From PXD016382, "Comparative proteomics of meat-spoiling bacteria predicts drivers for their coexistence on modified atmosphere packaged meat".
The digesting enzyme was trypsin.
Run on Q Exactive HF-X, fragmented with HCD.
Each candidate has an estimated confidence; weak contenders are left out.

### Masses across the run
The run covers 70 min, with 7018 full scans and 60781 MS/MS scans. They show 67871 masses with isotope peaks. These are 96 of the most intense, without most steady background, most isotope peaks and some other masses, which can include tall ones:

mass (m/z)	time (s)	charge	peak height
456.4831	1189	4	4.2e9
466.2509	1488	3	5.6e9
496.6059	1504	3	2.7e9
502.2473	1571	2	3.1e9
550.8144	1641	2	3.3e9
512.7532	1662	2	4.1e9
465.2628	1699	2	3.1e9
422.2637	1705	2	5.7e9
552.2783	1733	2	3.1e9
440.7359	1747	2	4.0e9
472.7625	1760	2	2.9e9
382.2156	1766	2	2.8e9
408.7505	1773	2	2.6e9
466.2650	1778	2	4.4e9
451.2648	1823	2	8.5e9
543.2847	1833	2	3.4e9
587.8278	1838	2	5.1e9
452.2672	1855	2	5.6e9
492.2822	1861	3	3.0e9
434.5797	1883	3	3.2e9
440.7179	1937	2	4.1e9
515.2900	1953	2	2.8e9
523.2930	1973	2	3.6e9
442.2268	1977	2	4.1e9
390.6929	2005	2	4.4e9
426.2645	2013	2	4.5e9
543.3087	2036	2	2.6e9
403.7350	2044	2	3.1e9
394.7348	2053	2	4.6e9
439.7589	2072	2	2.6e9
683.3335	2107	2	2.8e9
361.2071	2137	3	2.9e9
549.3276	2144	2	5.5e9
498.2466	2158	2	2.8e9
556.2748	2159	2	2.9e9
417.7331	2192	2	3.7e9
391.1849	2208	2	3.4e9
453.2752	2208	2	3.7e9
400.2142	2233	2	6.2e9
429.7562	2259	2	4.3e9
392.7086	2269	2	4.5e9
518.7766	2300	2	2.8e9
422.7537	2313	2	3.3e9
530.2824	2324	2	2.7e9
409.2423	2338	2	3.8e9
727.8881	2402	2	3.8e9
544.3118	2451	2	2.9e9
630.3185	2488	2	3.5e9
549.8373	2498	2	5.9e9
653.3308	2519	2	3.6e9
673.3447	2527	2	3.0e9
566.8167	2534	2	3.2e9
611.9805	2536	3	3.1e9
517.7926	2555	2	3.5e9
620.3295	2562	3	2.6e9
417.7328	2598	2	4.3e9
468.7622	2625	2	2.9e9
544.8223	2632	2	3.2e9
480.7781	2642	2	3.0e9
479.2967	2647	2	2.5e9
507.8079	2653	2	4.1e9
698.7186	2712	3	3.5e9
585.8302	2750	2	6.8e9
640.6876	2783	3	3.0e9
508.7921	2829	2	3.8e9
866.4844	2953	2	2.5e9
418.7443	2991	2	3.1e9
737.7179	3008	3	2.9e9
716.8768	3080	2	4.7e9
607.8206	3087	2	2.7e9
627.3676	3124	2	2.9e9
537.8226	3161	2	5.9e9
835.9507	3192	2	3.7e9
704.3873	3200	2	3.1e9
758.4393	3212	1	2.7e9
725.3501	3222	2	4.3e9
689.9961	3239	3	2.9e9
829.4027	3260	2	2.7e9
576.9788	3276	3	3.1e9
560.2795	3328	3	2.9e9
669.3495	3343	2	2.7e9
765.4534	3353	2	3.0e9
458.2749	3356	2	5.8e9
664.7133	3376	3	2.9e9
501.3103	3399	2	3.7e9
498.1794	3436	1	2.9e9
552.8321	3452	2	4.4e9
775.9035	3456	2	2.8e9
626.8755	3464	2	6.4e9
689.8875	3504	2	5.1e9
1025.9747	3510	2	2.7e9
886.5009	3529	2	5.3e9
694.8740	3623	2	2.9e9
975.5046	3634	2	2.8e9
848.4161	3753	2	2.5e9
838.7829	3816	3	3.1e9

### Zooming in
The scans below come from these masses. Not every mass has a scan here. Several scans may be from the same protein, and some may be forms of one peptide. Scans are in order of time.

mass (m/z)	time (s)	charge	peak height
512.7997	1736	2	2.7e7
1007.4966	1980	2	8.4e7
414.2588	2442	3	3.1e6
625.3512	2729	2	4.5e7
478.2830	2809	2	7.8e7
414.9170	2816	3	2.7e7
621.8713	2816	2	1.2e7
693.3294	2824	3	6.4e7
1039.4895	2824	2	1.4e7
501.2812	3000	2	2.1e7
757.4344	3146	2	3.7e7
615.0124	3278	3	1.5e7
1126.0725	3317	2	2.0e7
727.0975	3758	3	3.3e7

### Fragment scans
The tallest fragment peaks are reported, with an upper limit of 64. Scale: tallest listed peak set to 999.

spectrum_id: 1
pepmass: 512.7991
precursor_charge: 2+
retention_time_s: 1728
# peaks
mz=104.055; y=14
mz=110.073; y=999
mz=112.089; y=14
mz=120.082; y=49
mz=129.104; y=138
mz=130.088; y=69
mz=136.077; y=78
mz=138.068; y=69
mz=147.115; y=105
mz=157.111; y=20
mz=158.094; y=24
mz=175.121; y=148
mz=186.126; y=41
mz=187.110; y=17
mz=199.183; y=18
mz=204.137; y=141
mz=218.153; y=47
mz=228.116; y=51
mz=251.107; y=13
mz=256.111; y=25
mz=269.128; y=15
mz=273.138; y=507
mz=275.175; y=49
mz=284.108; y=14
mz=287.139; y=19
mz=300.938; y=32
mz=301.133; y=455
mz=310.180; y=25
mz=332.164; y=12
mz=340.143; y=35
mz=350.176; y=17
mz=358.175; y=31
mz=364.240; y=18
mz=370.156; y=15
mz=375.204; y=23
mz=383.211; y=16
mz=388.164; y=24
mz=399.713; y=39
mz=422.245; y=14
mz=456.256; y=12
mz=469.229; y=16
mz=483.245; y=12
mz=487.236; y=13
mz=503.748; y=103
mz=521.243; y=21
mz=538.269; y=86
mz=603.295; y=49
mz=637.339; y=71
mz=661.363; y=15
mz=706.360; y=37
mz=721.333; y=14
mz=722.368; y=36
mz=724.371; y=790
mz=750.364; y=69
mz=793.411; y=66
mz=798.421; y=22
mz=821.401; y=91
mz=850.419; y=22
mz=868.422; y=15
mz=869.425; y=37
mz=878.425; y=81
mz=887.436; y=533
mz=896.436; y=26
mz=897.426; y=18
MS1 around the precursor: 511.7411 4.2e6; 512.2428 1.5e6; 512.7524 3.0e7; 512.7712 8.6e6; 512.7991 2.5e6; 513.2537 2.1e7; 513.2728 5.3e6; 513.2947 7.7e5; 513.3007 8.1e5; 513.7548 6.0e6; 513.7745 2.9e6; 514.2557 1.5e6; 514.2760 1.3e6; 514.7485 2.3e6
Identified fragments: 147.115 [y1 +K]; 218.153 [y2 +A]; 661.363 [y6]; 798.421 [y7 +H]; 399.713 [y7^2+]; 456.256 [y8^2+ +L]; 364.240 [b3 +LLH]; 129.104 [y1-H2O]; 130.088 [y1-NH3]; 199.183 [a2]; 110.073 [H immonium]
Plausible peptides:
#1 LLHQISDAK [0.98]
Source protein: Ribosome biogenesis GTPase YqeH (yqeH, A0AB35FXV2)
Looks chimeric with: HYSVYAER (2+), giving 175.121 [y1]; 301.133 [b2]; 375.204 [y3]; 388.164 [b3]; 487.236 [b4]; 538.269 [y4]; 637.339 [y5]; 724.371 [y6]; 887.436 [y7]

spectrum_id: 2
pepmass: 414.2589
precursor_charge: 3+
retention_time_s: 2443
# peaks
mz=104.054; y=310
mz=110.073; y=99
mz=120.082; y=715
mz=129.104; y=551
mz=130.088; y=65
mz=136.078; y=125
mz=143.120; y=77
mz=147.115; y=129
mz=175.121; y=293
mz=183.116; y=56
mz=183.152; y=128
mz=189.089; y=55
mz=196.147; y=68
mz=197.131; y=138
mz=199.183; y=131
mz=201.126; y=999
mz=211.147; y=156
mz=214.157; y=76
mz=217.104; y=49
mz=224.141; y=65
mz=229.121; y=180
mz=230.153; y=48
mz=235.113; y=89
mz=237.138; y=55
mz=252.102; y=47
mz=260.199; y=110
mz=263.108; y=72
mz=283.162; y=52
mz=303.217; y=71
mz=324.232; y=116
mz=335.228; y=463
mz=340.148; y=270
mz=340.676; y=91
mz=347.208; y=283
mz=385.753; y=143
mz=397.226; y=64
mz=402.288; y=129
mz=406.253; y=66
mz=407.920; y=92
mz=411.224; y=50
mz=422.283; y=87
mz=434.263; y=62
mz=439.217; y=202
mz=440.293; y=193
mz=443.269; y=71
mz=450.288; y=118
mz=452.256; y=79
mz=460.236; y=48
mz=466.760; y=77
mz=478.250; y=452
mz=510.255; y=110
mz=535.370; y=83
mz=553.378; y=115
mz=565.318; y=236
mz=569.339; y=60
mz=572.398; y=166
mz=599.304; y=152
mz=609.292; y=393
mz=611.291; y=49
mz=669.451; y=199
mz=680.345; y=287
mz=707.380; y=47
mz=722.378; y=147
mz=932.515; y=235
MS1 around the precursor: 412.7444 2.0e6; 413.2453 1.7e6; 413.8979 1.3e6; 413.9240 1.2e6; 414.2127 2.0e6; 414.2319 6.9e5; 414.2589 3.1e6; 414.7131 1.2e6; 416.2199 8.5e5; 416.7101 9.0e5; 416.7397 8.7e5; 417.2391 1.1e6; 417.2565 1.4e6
Identified fragments: 175.121 [y1 +R]; 303.217 [y2 +K]; 402.288 [y3 +V]; 572.398 [y5 +GI]; 669.451 [y6 +P]; 335.228 [y6^2+]; 385.753 [y7^2+ +T]; 443.269 [y8^2+ +D]; 434.263 [y8-H2O^2+]; 224.141 [b2-H2O]; 452.256 [b4-H2O]; 707.380 [b7-H2O]; 214.157 [a2]; 407.920 [precursor-H2O^3+]
Plausible peptides:
#1 QLIDTPGIVKR picked at isotope +1 [0.99]
Source protein: Ribosome biogenesis GTPase YqeH (yqeH, A0AB35FXV2)

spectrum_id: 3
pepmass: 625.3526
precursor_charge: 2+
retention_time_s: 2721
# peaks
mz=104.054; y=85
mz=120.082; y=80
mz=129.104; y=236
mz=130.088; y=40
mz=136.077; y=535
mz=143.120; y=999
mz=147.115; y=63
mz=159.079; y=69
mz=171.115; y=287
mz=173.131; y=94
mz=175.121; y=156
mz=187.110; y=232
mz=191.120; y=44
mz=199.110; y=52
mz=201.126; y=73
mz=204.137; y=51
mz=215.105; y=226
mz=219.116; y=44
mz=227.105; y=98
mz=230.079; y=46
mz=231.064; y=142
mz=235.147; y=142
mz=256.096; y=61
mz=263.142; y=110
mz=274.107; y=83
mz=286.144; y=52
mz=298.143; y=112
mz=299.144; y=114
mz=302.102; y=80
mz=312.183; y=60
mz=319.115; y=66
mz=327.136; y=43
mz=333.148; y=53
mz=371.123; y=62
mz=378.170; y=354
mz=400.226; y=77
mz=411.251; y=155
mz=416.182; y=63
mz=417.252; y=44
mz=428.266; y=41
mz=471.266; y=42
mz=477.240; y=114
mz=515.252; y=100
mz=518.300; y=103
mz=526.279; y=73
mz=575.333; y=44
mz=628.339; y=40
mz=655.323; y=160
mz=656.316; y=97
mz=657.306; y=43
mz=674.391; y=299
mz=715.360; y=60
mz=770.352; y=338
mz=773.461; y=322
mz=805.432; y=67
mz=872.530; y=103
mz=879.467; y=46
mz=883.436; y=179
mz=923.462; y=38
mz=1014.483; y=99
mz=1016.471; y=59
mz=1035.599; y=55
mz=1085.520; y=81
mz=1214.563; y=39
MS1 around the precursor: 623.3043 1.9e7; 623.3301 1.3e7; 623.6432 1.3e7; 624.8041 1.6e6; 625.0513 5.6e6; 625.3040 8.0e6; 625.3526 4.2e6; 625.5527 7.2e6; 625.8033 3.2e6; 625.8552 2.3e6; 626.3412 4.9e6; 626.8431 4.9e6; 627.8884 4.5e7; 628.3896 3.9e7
Identified fragments: 147.115 [y1 +K]; 204.137 [y2 +G]; 417.252 [y4 +NV]; 518.300 [y5 +T]; 674.391 [y7 +GV]; 773.461 [y8 +V]; 872.530 [y9 +V]; 1035.599 [y10 +Y]; 215.105 [b2 +DV]; 378.170 [b3 +Y]; 477.240 [b4 +V]; 129.104 [y1-H2O]; 130.088 [y1-NH3]; 400.226 [y4-NH3]; 187.110 [a2]; 136.077 [Y immonium]
Plausible peptides:
#1 DVYVVGVTNVGK [0.99]
Source protein: Ribosome biogenesis GTPase YqeH (yqeH, A0AB35FXV2)
Looks chimeric with: AVDNASIDGDKVPEAMIDEDVHR (4+), giving 171.115 [b2]; 175.121 [y1]; 286.144 [b3]; 312.183 [y2]; 411.251 [y3]; 526.279 [y4]; 655.323 [y5]; 770.352 [y6]; 883.436 [y7]; 1014.483 [y8]; 1085.520 [y9]; 1214.563 [y10]

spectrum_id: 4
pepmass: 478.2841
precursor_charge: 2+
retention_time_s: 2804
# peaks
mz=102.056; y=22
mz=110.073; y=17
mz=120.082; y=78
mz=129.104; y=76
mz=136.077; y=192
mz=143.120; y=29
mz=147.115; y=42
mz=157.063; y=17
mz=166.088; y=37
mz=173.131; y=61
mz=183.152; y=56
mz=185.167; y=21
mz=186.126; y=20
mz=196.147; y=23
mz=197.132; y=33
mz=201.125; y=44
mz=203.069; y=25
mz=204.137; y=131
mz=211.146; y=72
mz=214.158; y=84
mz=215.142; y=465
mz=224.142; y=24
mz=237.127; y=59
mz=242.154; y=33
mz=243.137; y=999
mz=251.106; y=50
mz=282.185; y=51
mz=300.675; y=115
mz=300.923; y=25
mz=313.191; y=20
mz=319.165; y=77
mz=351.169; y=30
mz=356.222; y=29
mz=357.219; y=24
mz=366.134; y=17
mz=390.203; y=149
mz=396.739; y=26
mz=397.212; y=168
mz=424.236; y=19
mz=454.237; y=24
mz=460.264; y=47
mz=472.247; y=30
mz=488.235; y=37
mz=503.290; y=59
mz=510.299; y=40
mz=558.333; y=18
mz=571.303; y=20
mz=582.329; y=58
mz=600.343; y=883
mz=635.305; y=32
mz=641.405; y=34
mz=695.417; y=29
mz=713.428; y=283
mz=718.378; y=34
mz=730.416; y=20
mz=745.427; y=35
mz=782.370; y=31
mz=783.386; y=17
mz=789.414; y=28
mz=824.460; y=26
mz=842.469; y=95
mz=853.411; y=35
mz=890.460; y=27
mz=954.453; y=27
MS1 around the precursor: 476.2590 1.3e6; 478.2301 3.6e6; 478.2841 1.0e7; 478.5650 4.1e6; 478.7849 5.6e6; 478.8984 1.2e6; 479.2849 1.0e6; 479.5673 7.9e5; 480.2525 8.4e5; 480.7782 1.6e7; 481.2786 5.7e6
Identified fragments: 147.115 [y1 +K]; 204.137 [y2 +G]; 319.165 [y3 +D]; 390.203 [y4 +A]; 503.290 [y5 +L]; 600.343 [y6 +P]; 300.675 [y6^2+]; 713.428 [y7 +I]; 357.219 [y7^2+]; 842.469 [y8 +E]; 243.137 [b2 +IE]; 356.222 [b3 +I]; 129.104 [y1-H2O]; 186.126 [y2-H2O]; 582.329 [y6-H2O]; 695.417 [y7-H2O]; 824.460 [y8-H2O]; 215.142 [a2]; 183.152 [internal IP-CO]; 211.146 [internal IP]; 282.185 [internal PLA]; 397.212 [internal PLAD]; 454.237 [internal PLADG]; 102.056 [E immonium]
Plausible peptides:
#1 IEIPLADGK [0.99]
Source protein: Ribosome biogenesis GTPase YqeH (yqeH, A0AB35FXV2)
Looks chimeric with: ISDYTAFFHM(+15.99)GK (3+), giving 201.125 [b2]; 488.235 [y4]; 635.305 [y5]; 782.370 [y6]; 853.411 [y7]

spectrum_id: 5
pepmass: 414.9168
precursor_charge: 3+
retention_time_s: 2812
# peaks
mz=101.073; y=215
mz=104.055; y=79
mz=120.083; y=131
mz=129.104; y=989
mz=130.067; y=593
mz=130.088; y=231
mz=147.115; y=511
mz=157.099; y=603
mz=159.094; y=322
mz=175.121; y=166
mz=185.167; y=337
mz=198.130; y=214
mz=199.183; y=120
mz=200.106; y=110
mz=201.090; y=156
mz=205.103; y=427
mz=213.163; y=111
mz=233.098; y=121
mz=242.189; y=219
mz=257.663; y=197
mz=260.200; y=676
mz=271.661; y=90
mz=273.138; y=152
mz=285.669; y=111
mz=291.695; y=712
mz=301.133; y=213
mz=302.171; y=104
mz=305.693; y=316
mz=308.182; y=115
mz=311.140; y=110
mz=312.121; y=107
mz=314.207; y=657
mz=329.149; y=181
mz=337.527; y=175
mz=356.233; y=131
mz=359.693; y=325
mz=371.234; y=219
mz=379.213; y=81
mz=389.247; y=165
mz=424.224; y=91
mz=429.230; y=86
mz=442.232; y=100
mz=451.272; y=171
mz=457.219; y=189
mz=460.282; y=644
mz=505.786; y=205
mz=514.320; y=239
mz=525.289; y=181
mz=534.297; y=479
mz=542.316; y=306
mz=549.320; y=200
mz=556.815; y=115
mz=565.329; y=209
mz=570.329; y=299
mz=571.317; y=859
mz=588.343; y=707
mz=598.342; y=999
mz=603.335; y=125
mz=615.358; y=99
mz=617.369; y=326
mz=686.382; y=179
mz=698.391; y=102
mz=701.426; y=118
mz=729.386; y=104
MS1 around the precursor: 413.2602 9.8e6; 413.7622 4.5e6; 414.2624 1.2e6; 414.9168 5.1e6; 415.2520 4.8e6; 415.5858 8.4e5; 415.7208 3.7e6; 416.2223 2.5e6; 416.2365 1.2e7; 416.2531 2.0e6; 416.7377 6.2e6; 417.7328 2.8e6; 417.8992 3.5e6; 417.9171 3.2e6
Identified fragments: 147.115 [y1 +K]; 260.200 [y2 +L]; 389.247 [y3 +E]; 460.282 [y4 +A]; 588.343 [y5 +Q]; 701.426 [y6 +L]; 565.329 [y9^2+ +KNW]; 242.189 [b2 +LK]; 356.233 [b3 +N]; 542.316 [b4 +W]; 271.661 [b4^2+]; 129.104 [y1-H2O]; 130.088 [y1-NH3]; 371.234 [y3-H2O]; 570.329 [y5-H2O]; 571.317 [y5-NH3]; 285.669 [y5-H2O^2+]; 556.815 [y9-NH3^2+]; 525.289 [b4-NH3]; 514.320 [a4]; 311.140 [internal QAE-H2O]; 329.149 [internal QAE]; 429.230 [internal KNW]; 442.232 [internal LQAE]; 101.073 [Q immonium]; 159.094 [W immonium]
Plausible peptides:
#1 LKNWLQAELK [0.99]
Source protein: Ribosome biogenesis GTPase YqeH (yqeH, A0AB35FXV2)

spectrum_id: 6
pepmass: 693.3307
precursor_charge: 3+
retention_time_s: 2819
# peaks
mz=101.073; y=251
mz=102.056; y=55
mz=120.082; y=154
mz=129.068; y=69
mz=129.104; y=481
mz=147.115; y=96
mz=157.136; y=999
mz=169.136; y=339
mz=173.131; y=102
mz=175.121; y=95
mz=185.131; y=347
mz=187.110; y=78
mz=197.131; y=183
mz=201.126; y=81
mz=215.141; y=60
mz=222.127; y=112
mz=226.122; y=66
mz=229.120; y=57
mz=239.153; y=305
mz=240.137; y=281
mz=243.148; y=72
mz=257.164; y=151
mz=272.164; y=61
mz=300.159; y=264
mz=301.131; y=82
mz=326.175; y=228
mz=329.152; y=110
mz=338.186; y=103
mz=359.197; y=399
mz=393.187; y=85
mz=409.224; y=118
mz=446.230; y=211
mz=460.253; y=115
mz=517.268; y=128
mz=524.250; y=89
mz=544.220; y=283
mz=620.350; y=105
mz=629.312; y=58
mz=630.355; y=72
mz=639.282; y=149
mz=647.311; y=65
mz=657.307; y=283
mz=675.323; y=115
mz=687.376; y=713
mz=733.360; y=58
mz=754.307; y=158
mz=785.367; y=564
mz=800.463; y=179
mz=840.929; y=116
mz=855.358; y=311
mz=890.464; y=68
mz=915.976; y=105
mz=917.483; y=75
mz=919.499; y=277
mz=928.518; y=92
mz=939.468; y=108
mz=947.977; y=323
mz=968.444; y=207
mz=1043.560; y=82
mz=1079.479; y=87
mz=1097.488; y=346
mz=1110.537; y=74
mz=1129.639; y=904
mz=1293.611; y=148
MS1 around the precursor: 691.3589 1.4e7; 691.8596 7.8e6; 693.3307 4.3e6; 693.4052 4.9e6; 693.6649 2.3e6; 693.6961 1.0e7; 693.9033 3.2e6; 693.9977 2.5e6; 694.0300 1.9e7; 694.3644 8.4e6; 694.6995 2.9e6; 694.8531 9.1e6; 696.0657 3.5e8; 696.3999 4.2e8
Identified fragments: 175.121 [y1 +R]; 409.224 [y3 +FS]; 524.250 [y4 +D]; 639.282 [y5 +D]; 754.307 [y6 +D]; 855.358 [y7 +T]; 968.444 [y8 +L]; 1097.488 [y9 +E]; 1293.611 [y11 +PV]; 647.311 [y11^2+]; 301.131 [b2 +HY]; 544.220 [b4 +NE]; 657.307 [b5 +I]; 785.367 [b6 +Q]; 393.187 [b6^2+]; 1110.537 [b9 +PVE]; 1079.479 [y9-H2O]; 629.312 [a5]; 326.175 [internal PVE]; 101.073 [Q immonium]; 102.056 [E immonium]; 120.082 [F immonium]
Plausible peptides:
#1 HYNEIQPVELTDDDFSR [0.99]
Source protein: Ribosome biogenesis GTPase YqeH (yqeH, A0AB35FXV2)
Looks chimeric with: AIDVNKFESM(+15.99)QIGLASPDK (3+), giving 147.115 [y1]; 185.131 [b2]; 300.159 [b3]; 359.197 [y3]; 446.230 [y4]; 517.268 [y5]; 630.355 [y6]; 687.376 [y7]; 800.463 [y8]; 917.483 [b8]; 928.518 [y9]

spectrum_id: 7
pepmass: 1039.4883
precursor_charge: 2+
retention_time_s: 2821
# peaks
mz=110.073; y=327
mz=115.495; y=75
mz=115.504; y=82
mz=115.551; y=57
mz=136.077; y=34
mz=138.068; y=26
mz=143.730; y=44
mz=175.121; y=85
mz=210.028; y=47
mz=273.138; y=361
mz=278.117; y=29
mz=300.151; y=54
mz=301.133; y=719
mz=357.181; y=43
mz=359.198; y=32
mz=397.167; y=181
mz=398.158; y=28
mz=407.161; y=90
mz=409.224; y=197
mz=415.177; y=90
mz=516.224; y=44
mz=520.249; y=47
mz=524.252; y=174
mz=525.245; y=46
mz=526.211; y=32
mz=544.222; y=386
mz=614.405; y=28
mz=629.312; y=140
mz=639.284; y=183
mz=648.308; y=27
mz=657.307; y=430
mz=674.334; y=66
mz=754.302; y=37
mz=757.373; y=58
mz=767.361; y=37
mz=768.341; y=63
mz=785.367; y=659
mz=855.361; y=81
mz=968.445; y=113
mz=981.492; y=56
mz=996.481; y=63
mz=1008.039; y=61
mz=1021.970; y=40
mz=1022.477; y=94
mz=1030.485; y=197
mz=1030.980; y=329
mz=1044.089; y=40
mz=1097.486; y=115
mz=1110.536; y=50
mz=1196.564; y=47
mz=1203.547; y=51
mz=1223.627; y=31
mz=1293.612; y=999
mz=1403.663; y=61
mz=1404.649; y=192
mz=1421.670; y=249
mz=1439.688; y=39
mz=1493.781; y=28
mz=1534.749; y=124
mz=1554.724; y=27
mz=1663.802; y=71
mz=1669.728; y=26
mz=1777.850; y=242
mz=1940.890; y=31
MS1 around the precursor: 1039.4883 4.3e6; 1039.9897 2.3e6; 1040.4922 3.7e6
Same neutral mass as scan 6, in a different charge state and at about the same time. The peaks in common include scan 6's y1, y3, y4, y5, y7, y8, y9 and y11.
Identified fragments: 175.121 [y1 +R]; 409.224 [y3 +FS]; 524.252 [y4 +D]; 639.284 [y5 +D]; 855.361 [y7 +TD]; 968.445 [y8 +L]; 1097.486 [y9 +E]; 1196.564 [y10 +V]; 1293.612 [y11 +P]; 1421.670 [y12 +Q]; 1534.749 [y13 +I]; 1663.802 [y14 +E]; 1777.850 [y15 +N]; 301.133 [b2 +HY]; 415.177 [b3 +N]; 544.222 [b4 +E]; 657.307 [b5 +I]; 785.367 [b6 +Q]; 981.492 [b8 +PV]; 1110.536 [b9 +E]; 1223.627 [b10 +L]; 1439.688 [b12 +TD]; 1554.724 [b13 +D]; 1403.663 [y12-H2O]; 1404.649 [y12-NH3]; 397.167 [b3-H2O]; 526.211 [b4-H2O]; 767.361 [b6-H2O]; 768.341 [b6-NH3]; 273.138 [a2]; 516.224 [a4]; 629.312 [a5]; 757.373 [a6]; 1030.485 [precursor-H2O^2+]; 1030.980 [precursor-NH3^2+]; 278.117 [internal YN]; 357.181 [internal NEI]; 407.161 [internal YNE]; 520.249 [internal YNEI]; 110.073 [H immonium]; 136.077 [Y immonium]
Plausible peptides:
#1 HYNEIQPVELTDDDFSR [0.99]
Source protein: Ribosome biogenesis GTPase YqeH (yqeH, A0AB35FXV2)

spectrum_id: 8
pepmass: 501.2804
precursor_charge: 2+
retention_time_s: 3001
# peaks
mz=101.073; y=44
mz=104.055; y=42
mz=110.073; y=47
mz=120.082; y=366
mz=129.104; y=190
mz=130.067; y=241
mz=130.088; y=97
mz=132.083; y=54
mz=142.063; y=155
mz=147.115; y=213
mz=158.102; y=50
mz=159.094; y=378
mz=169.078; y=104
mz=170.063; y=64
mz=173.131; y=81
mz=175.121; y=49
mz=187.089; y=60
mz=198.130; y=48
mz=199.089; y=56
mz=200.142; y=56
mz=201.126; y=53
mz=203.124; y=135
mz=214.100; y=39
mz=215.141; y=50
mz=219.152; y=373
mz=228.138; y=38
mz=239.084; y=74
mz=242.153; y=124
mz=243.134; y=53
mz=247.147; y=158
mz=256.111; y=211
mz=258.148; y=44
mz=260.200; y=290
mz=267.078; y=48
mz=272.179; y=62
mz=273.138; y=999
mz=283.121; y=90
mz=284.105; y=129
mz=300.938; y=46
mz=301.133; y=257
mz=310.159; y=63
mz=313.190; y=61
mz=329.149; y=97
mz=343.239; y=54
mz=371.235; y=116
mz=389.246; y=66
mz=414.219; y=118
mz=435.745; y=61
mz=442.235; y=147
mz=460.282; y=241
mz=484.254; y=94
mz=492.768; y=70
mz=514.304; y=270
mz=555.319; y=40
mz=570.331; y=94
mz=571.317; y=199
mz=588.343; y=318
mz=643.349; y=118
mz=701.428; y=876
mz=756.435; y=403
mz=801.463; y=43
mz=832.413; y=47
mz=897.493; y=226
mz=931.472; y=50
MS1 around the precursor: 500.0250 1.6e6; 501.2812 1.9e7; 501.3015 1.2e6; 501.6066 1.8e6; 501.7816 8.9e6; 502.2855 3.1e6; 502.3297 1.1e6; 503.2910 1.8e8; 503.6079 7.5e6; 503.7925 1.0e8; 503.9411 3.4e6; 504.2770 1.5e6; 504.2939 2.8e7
Compared with scan 5, the neutral mass is about 241.18 Da lighter. Shared peaks include that scan's y1, y2, y3, y4, y5 and y6. Shifted by that mass: scan 5's b4 to 301.133 (b2 here).
Identified fragments: 147.115 [y1 +K]; 260.200 [y2 +L]; 389.246 [y3 +E]; 460.282 [y4 +A]; 588.343 [y5 +Q]; 701.428 [y6 +L]; 301.133 [b2 +NW]; 414.219 [b3 +L]; 129.104 [y1-H2O]; 130.088 [y1-NH3]; 371.235 [y3-H2O]; 570.331 [y5-H2O]; 571.317 [y5-NH3]; 435.745 [y7-NH3^2+]; 283.121 [b2-H2O]; 284.105 [b2-NH3]; 273.138 [a2]; 492.768 [precursor-NH3^2+]; 242.153 [internal LQ]; 313.190 [internal LQA]; 329.149 [internal QAE]; 442.235 [internal LQAE]; 101.073 [Q immonium]; 159.094 [W immonium]
Plausible peptides:
#1 NWLQAELK [0.99]
Source protein: Ribosome biogenesis GTPase YqeH (yqeH, A0AB35FXV2)

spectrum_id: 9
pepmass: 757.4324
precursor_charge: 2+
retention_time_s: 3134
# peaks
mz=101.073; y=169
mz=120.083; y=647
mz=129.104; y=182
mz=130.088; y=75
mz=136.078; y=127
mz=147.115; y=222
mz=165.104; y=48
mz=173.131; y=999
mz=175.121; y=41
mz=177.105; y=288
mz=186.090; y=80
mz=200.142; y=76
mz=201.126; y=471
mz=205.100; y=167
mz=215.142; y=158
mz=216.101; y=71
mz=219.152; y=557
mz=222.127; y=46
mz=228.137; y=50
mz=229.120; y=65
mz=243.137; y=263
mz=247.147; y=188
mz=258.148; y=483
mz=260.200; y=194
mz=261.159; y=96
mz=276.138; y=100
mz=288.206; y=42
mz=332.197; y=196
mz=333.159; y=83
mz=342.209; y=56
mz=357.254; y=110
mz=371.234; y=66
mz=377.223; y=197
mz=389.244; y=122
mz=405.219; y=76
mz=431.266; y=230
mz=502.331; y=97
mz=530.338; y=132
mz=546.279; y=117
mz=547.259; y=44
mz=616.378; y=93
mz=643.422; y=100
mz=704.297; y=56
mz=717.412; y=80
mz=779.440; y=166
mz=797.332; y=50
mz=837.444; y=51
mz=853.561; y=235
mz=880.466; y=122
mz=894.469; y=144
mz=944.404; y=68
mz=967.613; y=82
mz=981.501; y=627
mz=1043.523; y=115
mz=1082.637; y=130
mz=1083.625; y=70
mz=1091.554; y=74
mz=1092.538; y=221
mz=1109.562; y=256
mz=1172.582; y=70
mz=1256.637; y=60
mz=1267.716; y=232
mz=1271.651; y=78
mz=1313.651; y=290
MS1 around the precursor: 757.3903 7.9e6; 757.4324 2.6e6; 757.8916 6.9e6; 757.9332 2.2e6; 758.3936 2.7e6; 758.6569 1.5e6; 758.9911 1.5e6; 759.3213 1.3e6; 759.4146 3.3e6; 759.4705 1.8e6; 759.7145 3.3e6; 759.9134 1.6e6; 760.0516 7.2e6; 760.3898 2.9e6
Identified fragments: 147.115 [y1 +K]; 261.159 [y2 +N]; 332.197 [y3 +A]; 431.266 [y4 +V]; 530.338 [y5 +V]; 643.422 [y6 +L]; 853.561 [y8 +PI]; 967.613 [y9 +N]; 1082.637 [y10 +D]; 1267.716 [y12 +GQ]; 247.147 [b2 +FV]; 547.259 [b5 +GQD]; 129.104 [y1-H2O]; 130.088 [y1-NH3]; 219.152 [a2]; 101.073 [Q immonium]; 120.083 [F immonium]
Plausible peptides:
#1 FVGQDNPILVVANK [0.99]
Source protein: Ribosome biogenesis GTPase YqeH (yqeH, A0AB35FXV2)
Looks chimeric with: SLGFQSDYNLELK (2+), giving 201.126 [b2]; 258.148 [b3]; 260.200 [y2]; 389.244 [y3]; 405.219 [b4]; 502.331 [y4]; 616.378 [y5]; 779.440 [y6]; 894.469 [y7]; 981.501 [y8]; 1109.562 [y9]; 1256.637 [y10]; 1313.651 [y11]

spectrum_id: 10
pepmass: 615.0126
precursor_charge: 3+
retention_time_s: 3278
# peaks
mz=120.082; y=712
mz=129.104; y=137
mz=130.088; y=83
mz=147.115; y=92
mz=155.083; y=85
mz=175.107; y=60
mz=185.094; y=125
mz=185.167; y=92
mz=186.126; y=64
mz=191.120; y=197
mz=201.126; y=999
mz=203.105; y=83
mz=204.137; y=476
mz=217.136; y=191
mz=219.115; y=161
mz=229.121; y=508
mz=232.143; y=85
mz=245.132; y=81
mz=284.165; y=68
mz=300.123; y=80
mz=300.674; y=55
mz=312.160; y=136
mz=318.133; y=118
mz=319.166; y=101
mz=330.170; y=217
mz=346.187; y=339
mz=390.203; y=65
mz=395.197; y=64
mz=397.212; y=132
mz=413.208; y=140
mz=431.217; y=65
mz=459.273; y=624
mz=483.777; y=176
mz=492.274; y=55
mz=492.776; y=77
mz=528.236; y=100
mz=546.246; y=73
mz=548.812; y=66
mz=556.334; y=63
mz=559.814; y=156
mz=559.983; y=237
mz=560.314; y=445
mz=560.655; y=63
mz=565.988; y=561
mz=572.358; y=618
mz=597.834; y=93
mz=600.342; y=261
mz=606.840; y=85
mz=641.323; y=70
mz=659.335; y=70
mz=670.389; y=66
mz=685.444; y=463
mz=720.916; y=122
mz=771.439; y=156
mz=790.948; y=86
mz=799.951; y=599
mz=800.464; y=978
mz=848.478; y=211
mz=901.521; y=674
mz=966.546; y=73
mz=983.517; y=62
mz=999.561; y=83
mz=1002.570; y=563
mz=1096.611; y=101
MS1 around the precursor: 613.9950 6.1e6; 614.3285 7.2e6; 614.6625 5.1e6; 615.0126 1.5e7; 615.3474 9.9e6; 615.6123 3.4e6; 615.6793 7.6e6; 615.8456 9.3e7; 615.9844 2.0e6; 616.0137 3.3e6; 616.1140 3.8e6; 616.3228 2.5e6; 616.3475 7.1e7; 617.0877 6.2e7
Compared with scan 4, the neutral mass is about 887.46 Da heavier. Shared peaks include scan 4's y1, y2, y3, y4, y6 and y6^2+.
Identified fragments: 147.115 [y1 +K]; 204.137 [y2 +G]; 319.166 [y3 +D]; 390.203 [y4 +A]; 600.342 [y6 +PL]; 300.674 [y6^2+]; 556.334 [y10^2+]; 670.389 [y12^2+ +LD]; 720.916 [y13^2+ +T]; 771.439 [y14^2+ +T]; 799.951 [y15^2+ +G]; 848.478 [y16^2+ +P]; 565.988 [y16^3+]; 245.132 [b2 +FP]; 129.104 [y1-H2O]; 130.088 [y1-NH3]; 186.126 [y2-H2O]; 790.948 [y15-H2O^2+]; 492.274 [b9-H2O^2+]; 217.136 [a2]; 397.212 [internal PLAD]; 120.082 [F immonium]
Plausible peptides:
#1 FPGTTLDRIEIPLADGK [0.99]
Source protein: Ribosome biogenesis GTPase YqeH (yqeH, A0AB35FXV2)
Looks chimeric with: DLTTDLLINGR (2+), giving 229.121 [b2]; 232.143 [y2]; 330.170 [b3]; 346.187 [y3]; 431.217 [b4]; 459.273 [y4]; 546.246 [b5]; 572.358 [y5]; 659.335 [b6]; 685.444 [y6]; 901.521 [y8]; 1002.570 [y9]

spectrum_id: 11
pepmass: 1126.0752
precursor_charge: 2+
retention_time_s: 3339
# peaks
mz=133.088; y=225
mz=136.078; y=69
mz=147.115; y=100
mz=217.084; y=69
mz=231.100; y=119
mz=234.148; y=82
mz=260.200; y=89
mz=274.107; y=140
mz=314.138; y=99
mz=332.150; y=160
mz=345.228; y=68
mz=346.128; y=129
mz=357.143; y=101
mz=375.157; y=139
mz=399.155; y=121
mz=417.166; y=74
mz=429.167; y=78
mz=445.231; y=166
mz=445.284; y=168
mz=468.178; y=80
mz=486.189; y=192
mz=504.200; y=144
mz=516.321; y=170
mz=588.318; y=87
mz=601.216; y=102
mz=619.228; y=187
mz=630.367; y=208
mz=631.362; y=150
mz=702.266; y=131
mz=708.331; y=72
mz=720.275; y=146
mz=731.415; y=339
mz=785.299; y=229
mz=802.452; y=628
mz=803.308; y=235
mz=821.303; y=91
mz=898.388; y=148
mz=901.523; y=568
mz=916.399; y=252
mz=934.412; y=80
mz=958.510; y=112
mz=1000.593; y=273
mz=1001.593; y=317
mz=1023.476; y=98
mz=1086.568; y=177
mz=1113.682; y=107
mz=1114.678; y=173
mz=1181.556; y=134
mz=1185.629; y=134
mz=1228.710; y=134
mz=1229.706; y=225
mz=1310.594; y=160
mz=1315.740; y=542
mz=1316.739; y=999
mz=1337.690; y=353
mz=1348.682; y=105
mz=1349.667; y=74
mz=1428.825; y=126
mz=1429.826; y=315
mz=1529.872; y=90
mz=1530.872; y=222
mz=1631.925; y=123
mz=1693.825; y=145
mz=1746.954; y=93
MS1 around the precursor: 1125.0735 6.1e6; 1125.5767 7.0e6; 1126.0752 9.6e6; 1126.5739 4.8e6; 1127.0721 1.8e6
Identified fragments: 345.228 [y3 +GLR]; 588.318 [y5 +NE]; 958.510 [y8 +EQL]; 1086.568 [y9 +Q]; 1185.629 [y10 +V]; 1693.825 [y14]; 332.150 [b3 +TTE]; 445.231 [b4 +L]; 314.138 [b3-H2O]; 136.078 [Y immonium]
Plausible peptides:
#1 TTELITDEYVQEQLNEGLR [0.90]
Source protein: Ribosome biogenesis GTPase YqeH (yqeH, A0AB35FXV2)
Looks chimeric with: SGETEDTTISDLVVATNAGQIK (2+), giving 147.115 [y1]; 260.200 [y2]; 274.107 [b3]; 375.157 [b4]; 445.284 [y4]; 504.200 [b5]; 516.321 [y5]; 619.228 [b6]; 630.367 [y6]; 720.275 [b7]; 731.415 [y7]; 802.452 [y8]; 901.523 [y9]; 934.412 [b9]; 1000.593 [y10]; 1113.682 [y11]; 1228.710 [y12]; 1315.740 [y13]; 1428.825 [y14]; 1529.872 [y15]

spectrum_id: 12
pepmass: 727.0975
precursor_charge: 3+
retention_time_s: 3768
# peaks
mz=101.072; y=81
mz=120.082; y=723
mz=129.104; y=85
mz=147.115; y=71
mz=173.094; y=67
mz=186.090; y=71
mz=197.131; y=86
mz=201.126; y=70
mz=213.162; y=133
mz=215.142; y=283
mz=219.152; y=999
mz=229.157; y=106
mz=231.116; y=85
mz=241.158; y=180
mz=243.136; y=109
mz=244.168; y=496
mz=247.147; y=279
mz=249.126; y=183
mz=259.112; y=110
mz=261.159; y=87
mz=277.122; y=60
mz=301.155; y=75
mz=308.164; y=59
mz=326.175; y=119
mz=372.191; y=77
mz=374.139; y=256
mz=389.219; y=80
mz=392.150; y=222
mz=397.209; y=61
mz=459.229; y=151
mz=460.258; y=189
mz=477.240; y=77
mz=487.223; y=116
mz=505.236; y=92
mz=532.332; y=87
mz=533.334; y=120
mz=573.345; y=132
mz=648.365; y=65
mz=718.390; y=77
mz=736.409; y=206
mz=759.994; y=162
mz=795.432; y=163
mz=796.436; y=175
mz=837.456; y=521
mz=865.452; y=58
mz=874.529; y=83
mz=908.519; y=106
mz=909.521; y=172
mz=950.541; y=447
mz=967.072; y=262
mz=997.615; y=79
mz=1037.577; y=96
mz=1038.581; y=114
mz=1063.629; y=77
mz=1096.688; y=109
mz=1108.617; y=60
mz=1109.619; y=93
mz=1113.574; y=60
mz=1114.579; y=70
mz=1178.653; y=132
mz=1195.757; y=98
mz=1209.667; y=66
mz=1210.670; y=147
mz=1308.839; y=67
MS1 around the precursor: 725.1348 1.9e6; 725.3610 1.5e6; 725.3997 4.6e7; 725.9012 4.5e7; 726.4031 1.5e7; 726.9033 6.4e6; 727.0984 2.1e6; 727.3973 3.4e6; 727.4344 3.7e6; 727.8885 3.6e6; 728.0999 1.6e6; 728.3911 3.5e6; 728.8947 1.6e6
Against scan 9, this peptide measures about 665.42 Da heavier. Recurring here: scan 9's b2 and y1. Shifted by that mass: that scan's y3 to 997.615 (y9 here), y4 to 1096.688 (y10 here), y5 to 1195.757 (y11 here), y6 to 1308.839 (y12 here).
Identified fragments: 147.115 [y1 +K]; 244.168 [y2 +P]; 997.615 [y9]; 1096.688 [y10 +V]; 1195.757 [y11 +V]; 1308.839 [y12 +L]; 759.994 [y14^2+ +PI]; 874.529 [y16^2+ +DN]; 967.072 [y18^2+ +GQ]; 247.147 [b2 +FV]; 129.104 [y1-H2O]; 219.152 [a2]; 101.072 [Q immonium]; 120.082 [F immonium]
Plausible peptides:
#1 FVGQDNPILVVANKVDLLPK [0.90]
Source protein: Ribosome biogenesis GTPase YqeH (yqeH, A0AB35FXV2)

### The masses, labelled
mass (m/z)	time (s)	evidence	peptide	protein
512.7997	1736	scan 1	LLHQISDAK	yqeH
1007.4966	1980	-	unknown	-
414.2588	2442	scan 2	QLIDTPGIVKR picked at isotope +1	yqeH
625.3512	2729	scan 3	DVYVVGVTNVGK	yqeH
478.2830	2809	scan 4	IEIPLADGK	yqeH
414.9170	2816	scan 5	LKNWLQAELK	yqeH
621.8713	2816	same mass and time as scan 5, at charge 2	LKNWLQAELK	yqeH
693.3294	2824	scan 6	HYNEIQPVELTDDDFSR	yqeH
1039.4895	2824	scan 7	HYNEIQPVELTDDDFSR	yqeH
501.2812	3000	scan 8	NWLQAELK	yqeH
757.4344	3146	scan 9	FVGQDNPILVVANK	yqeH
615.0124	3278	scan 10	FPGTTLDRIEIPLADGK	yqeH
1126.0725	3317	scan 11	TTELITDEYVQEQLNEGLR	yqeH
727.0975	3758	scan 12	FVGQDNPILVVANKVDLLPK	yqeH

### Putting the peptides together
- Scans 1, 2, 3, 4, 5, 6, 7, 8, 9, 10, 11 and 12: 11 peptides of Ribosome biogenesis GTPase YqeH (yqeH, A0AB35FXV2). These scans cover residues 2-20, 63-88, 111-130, 137-146, 181-192 and 215-242 of its 382 residues.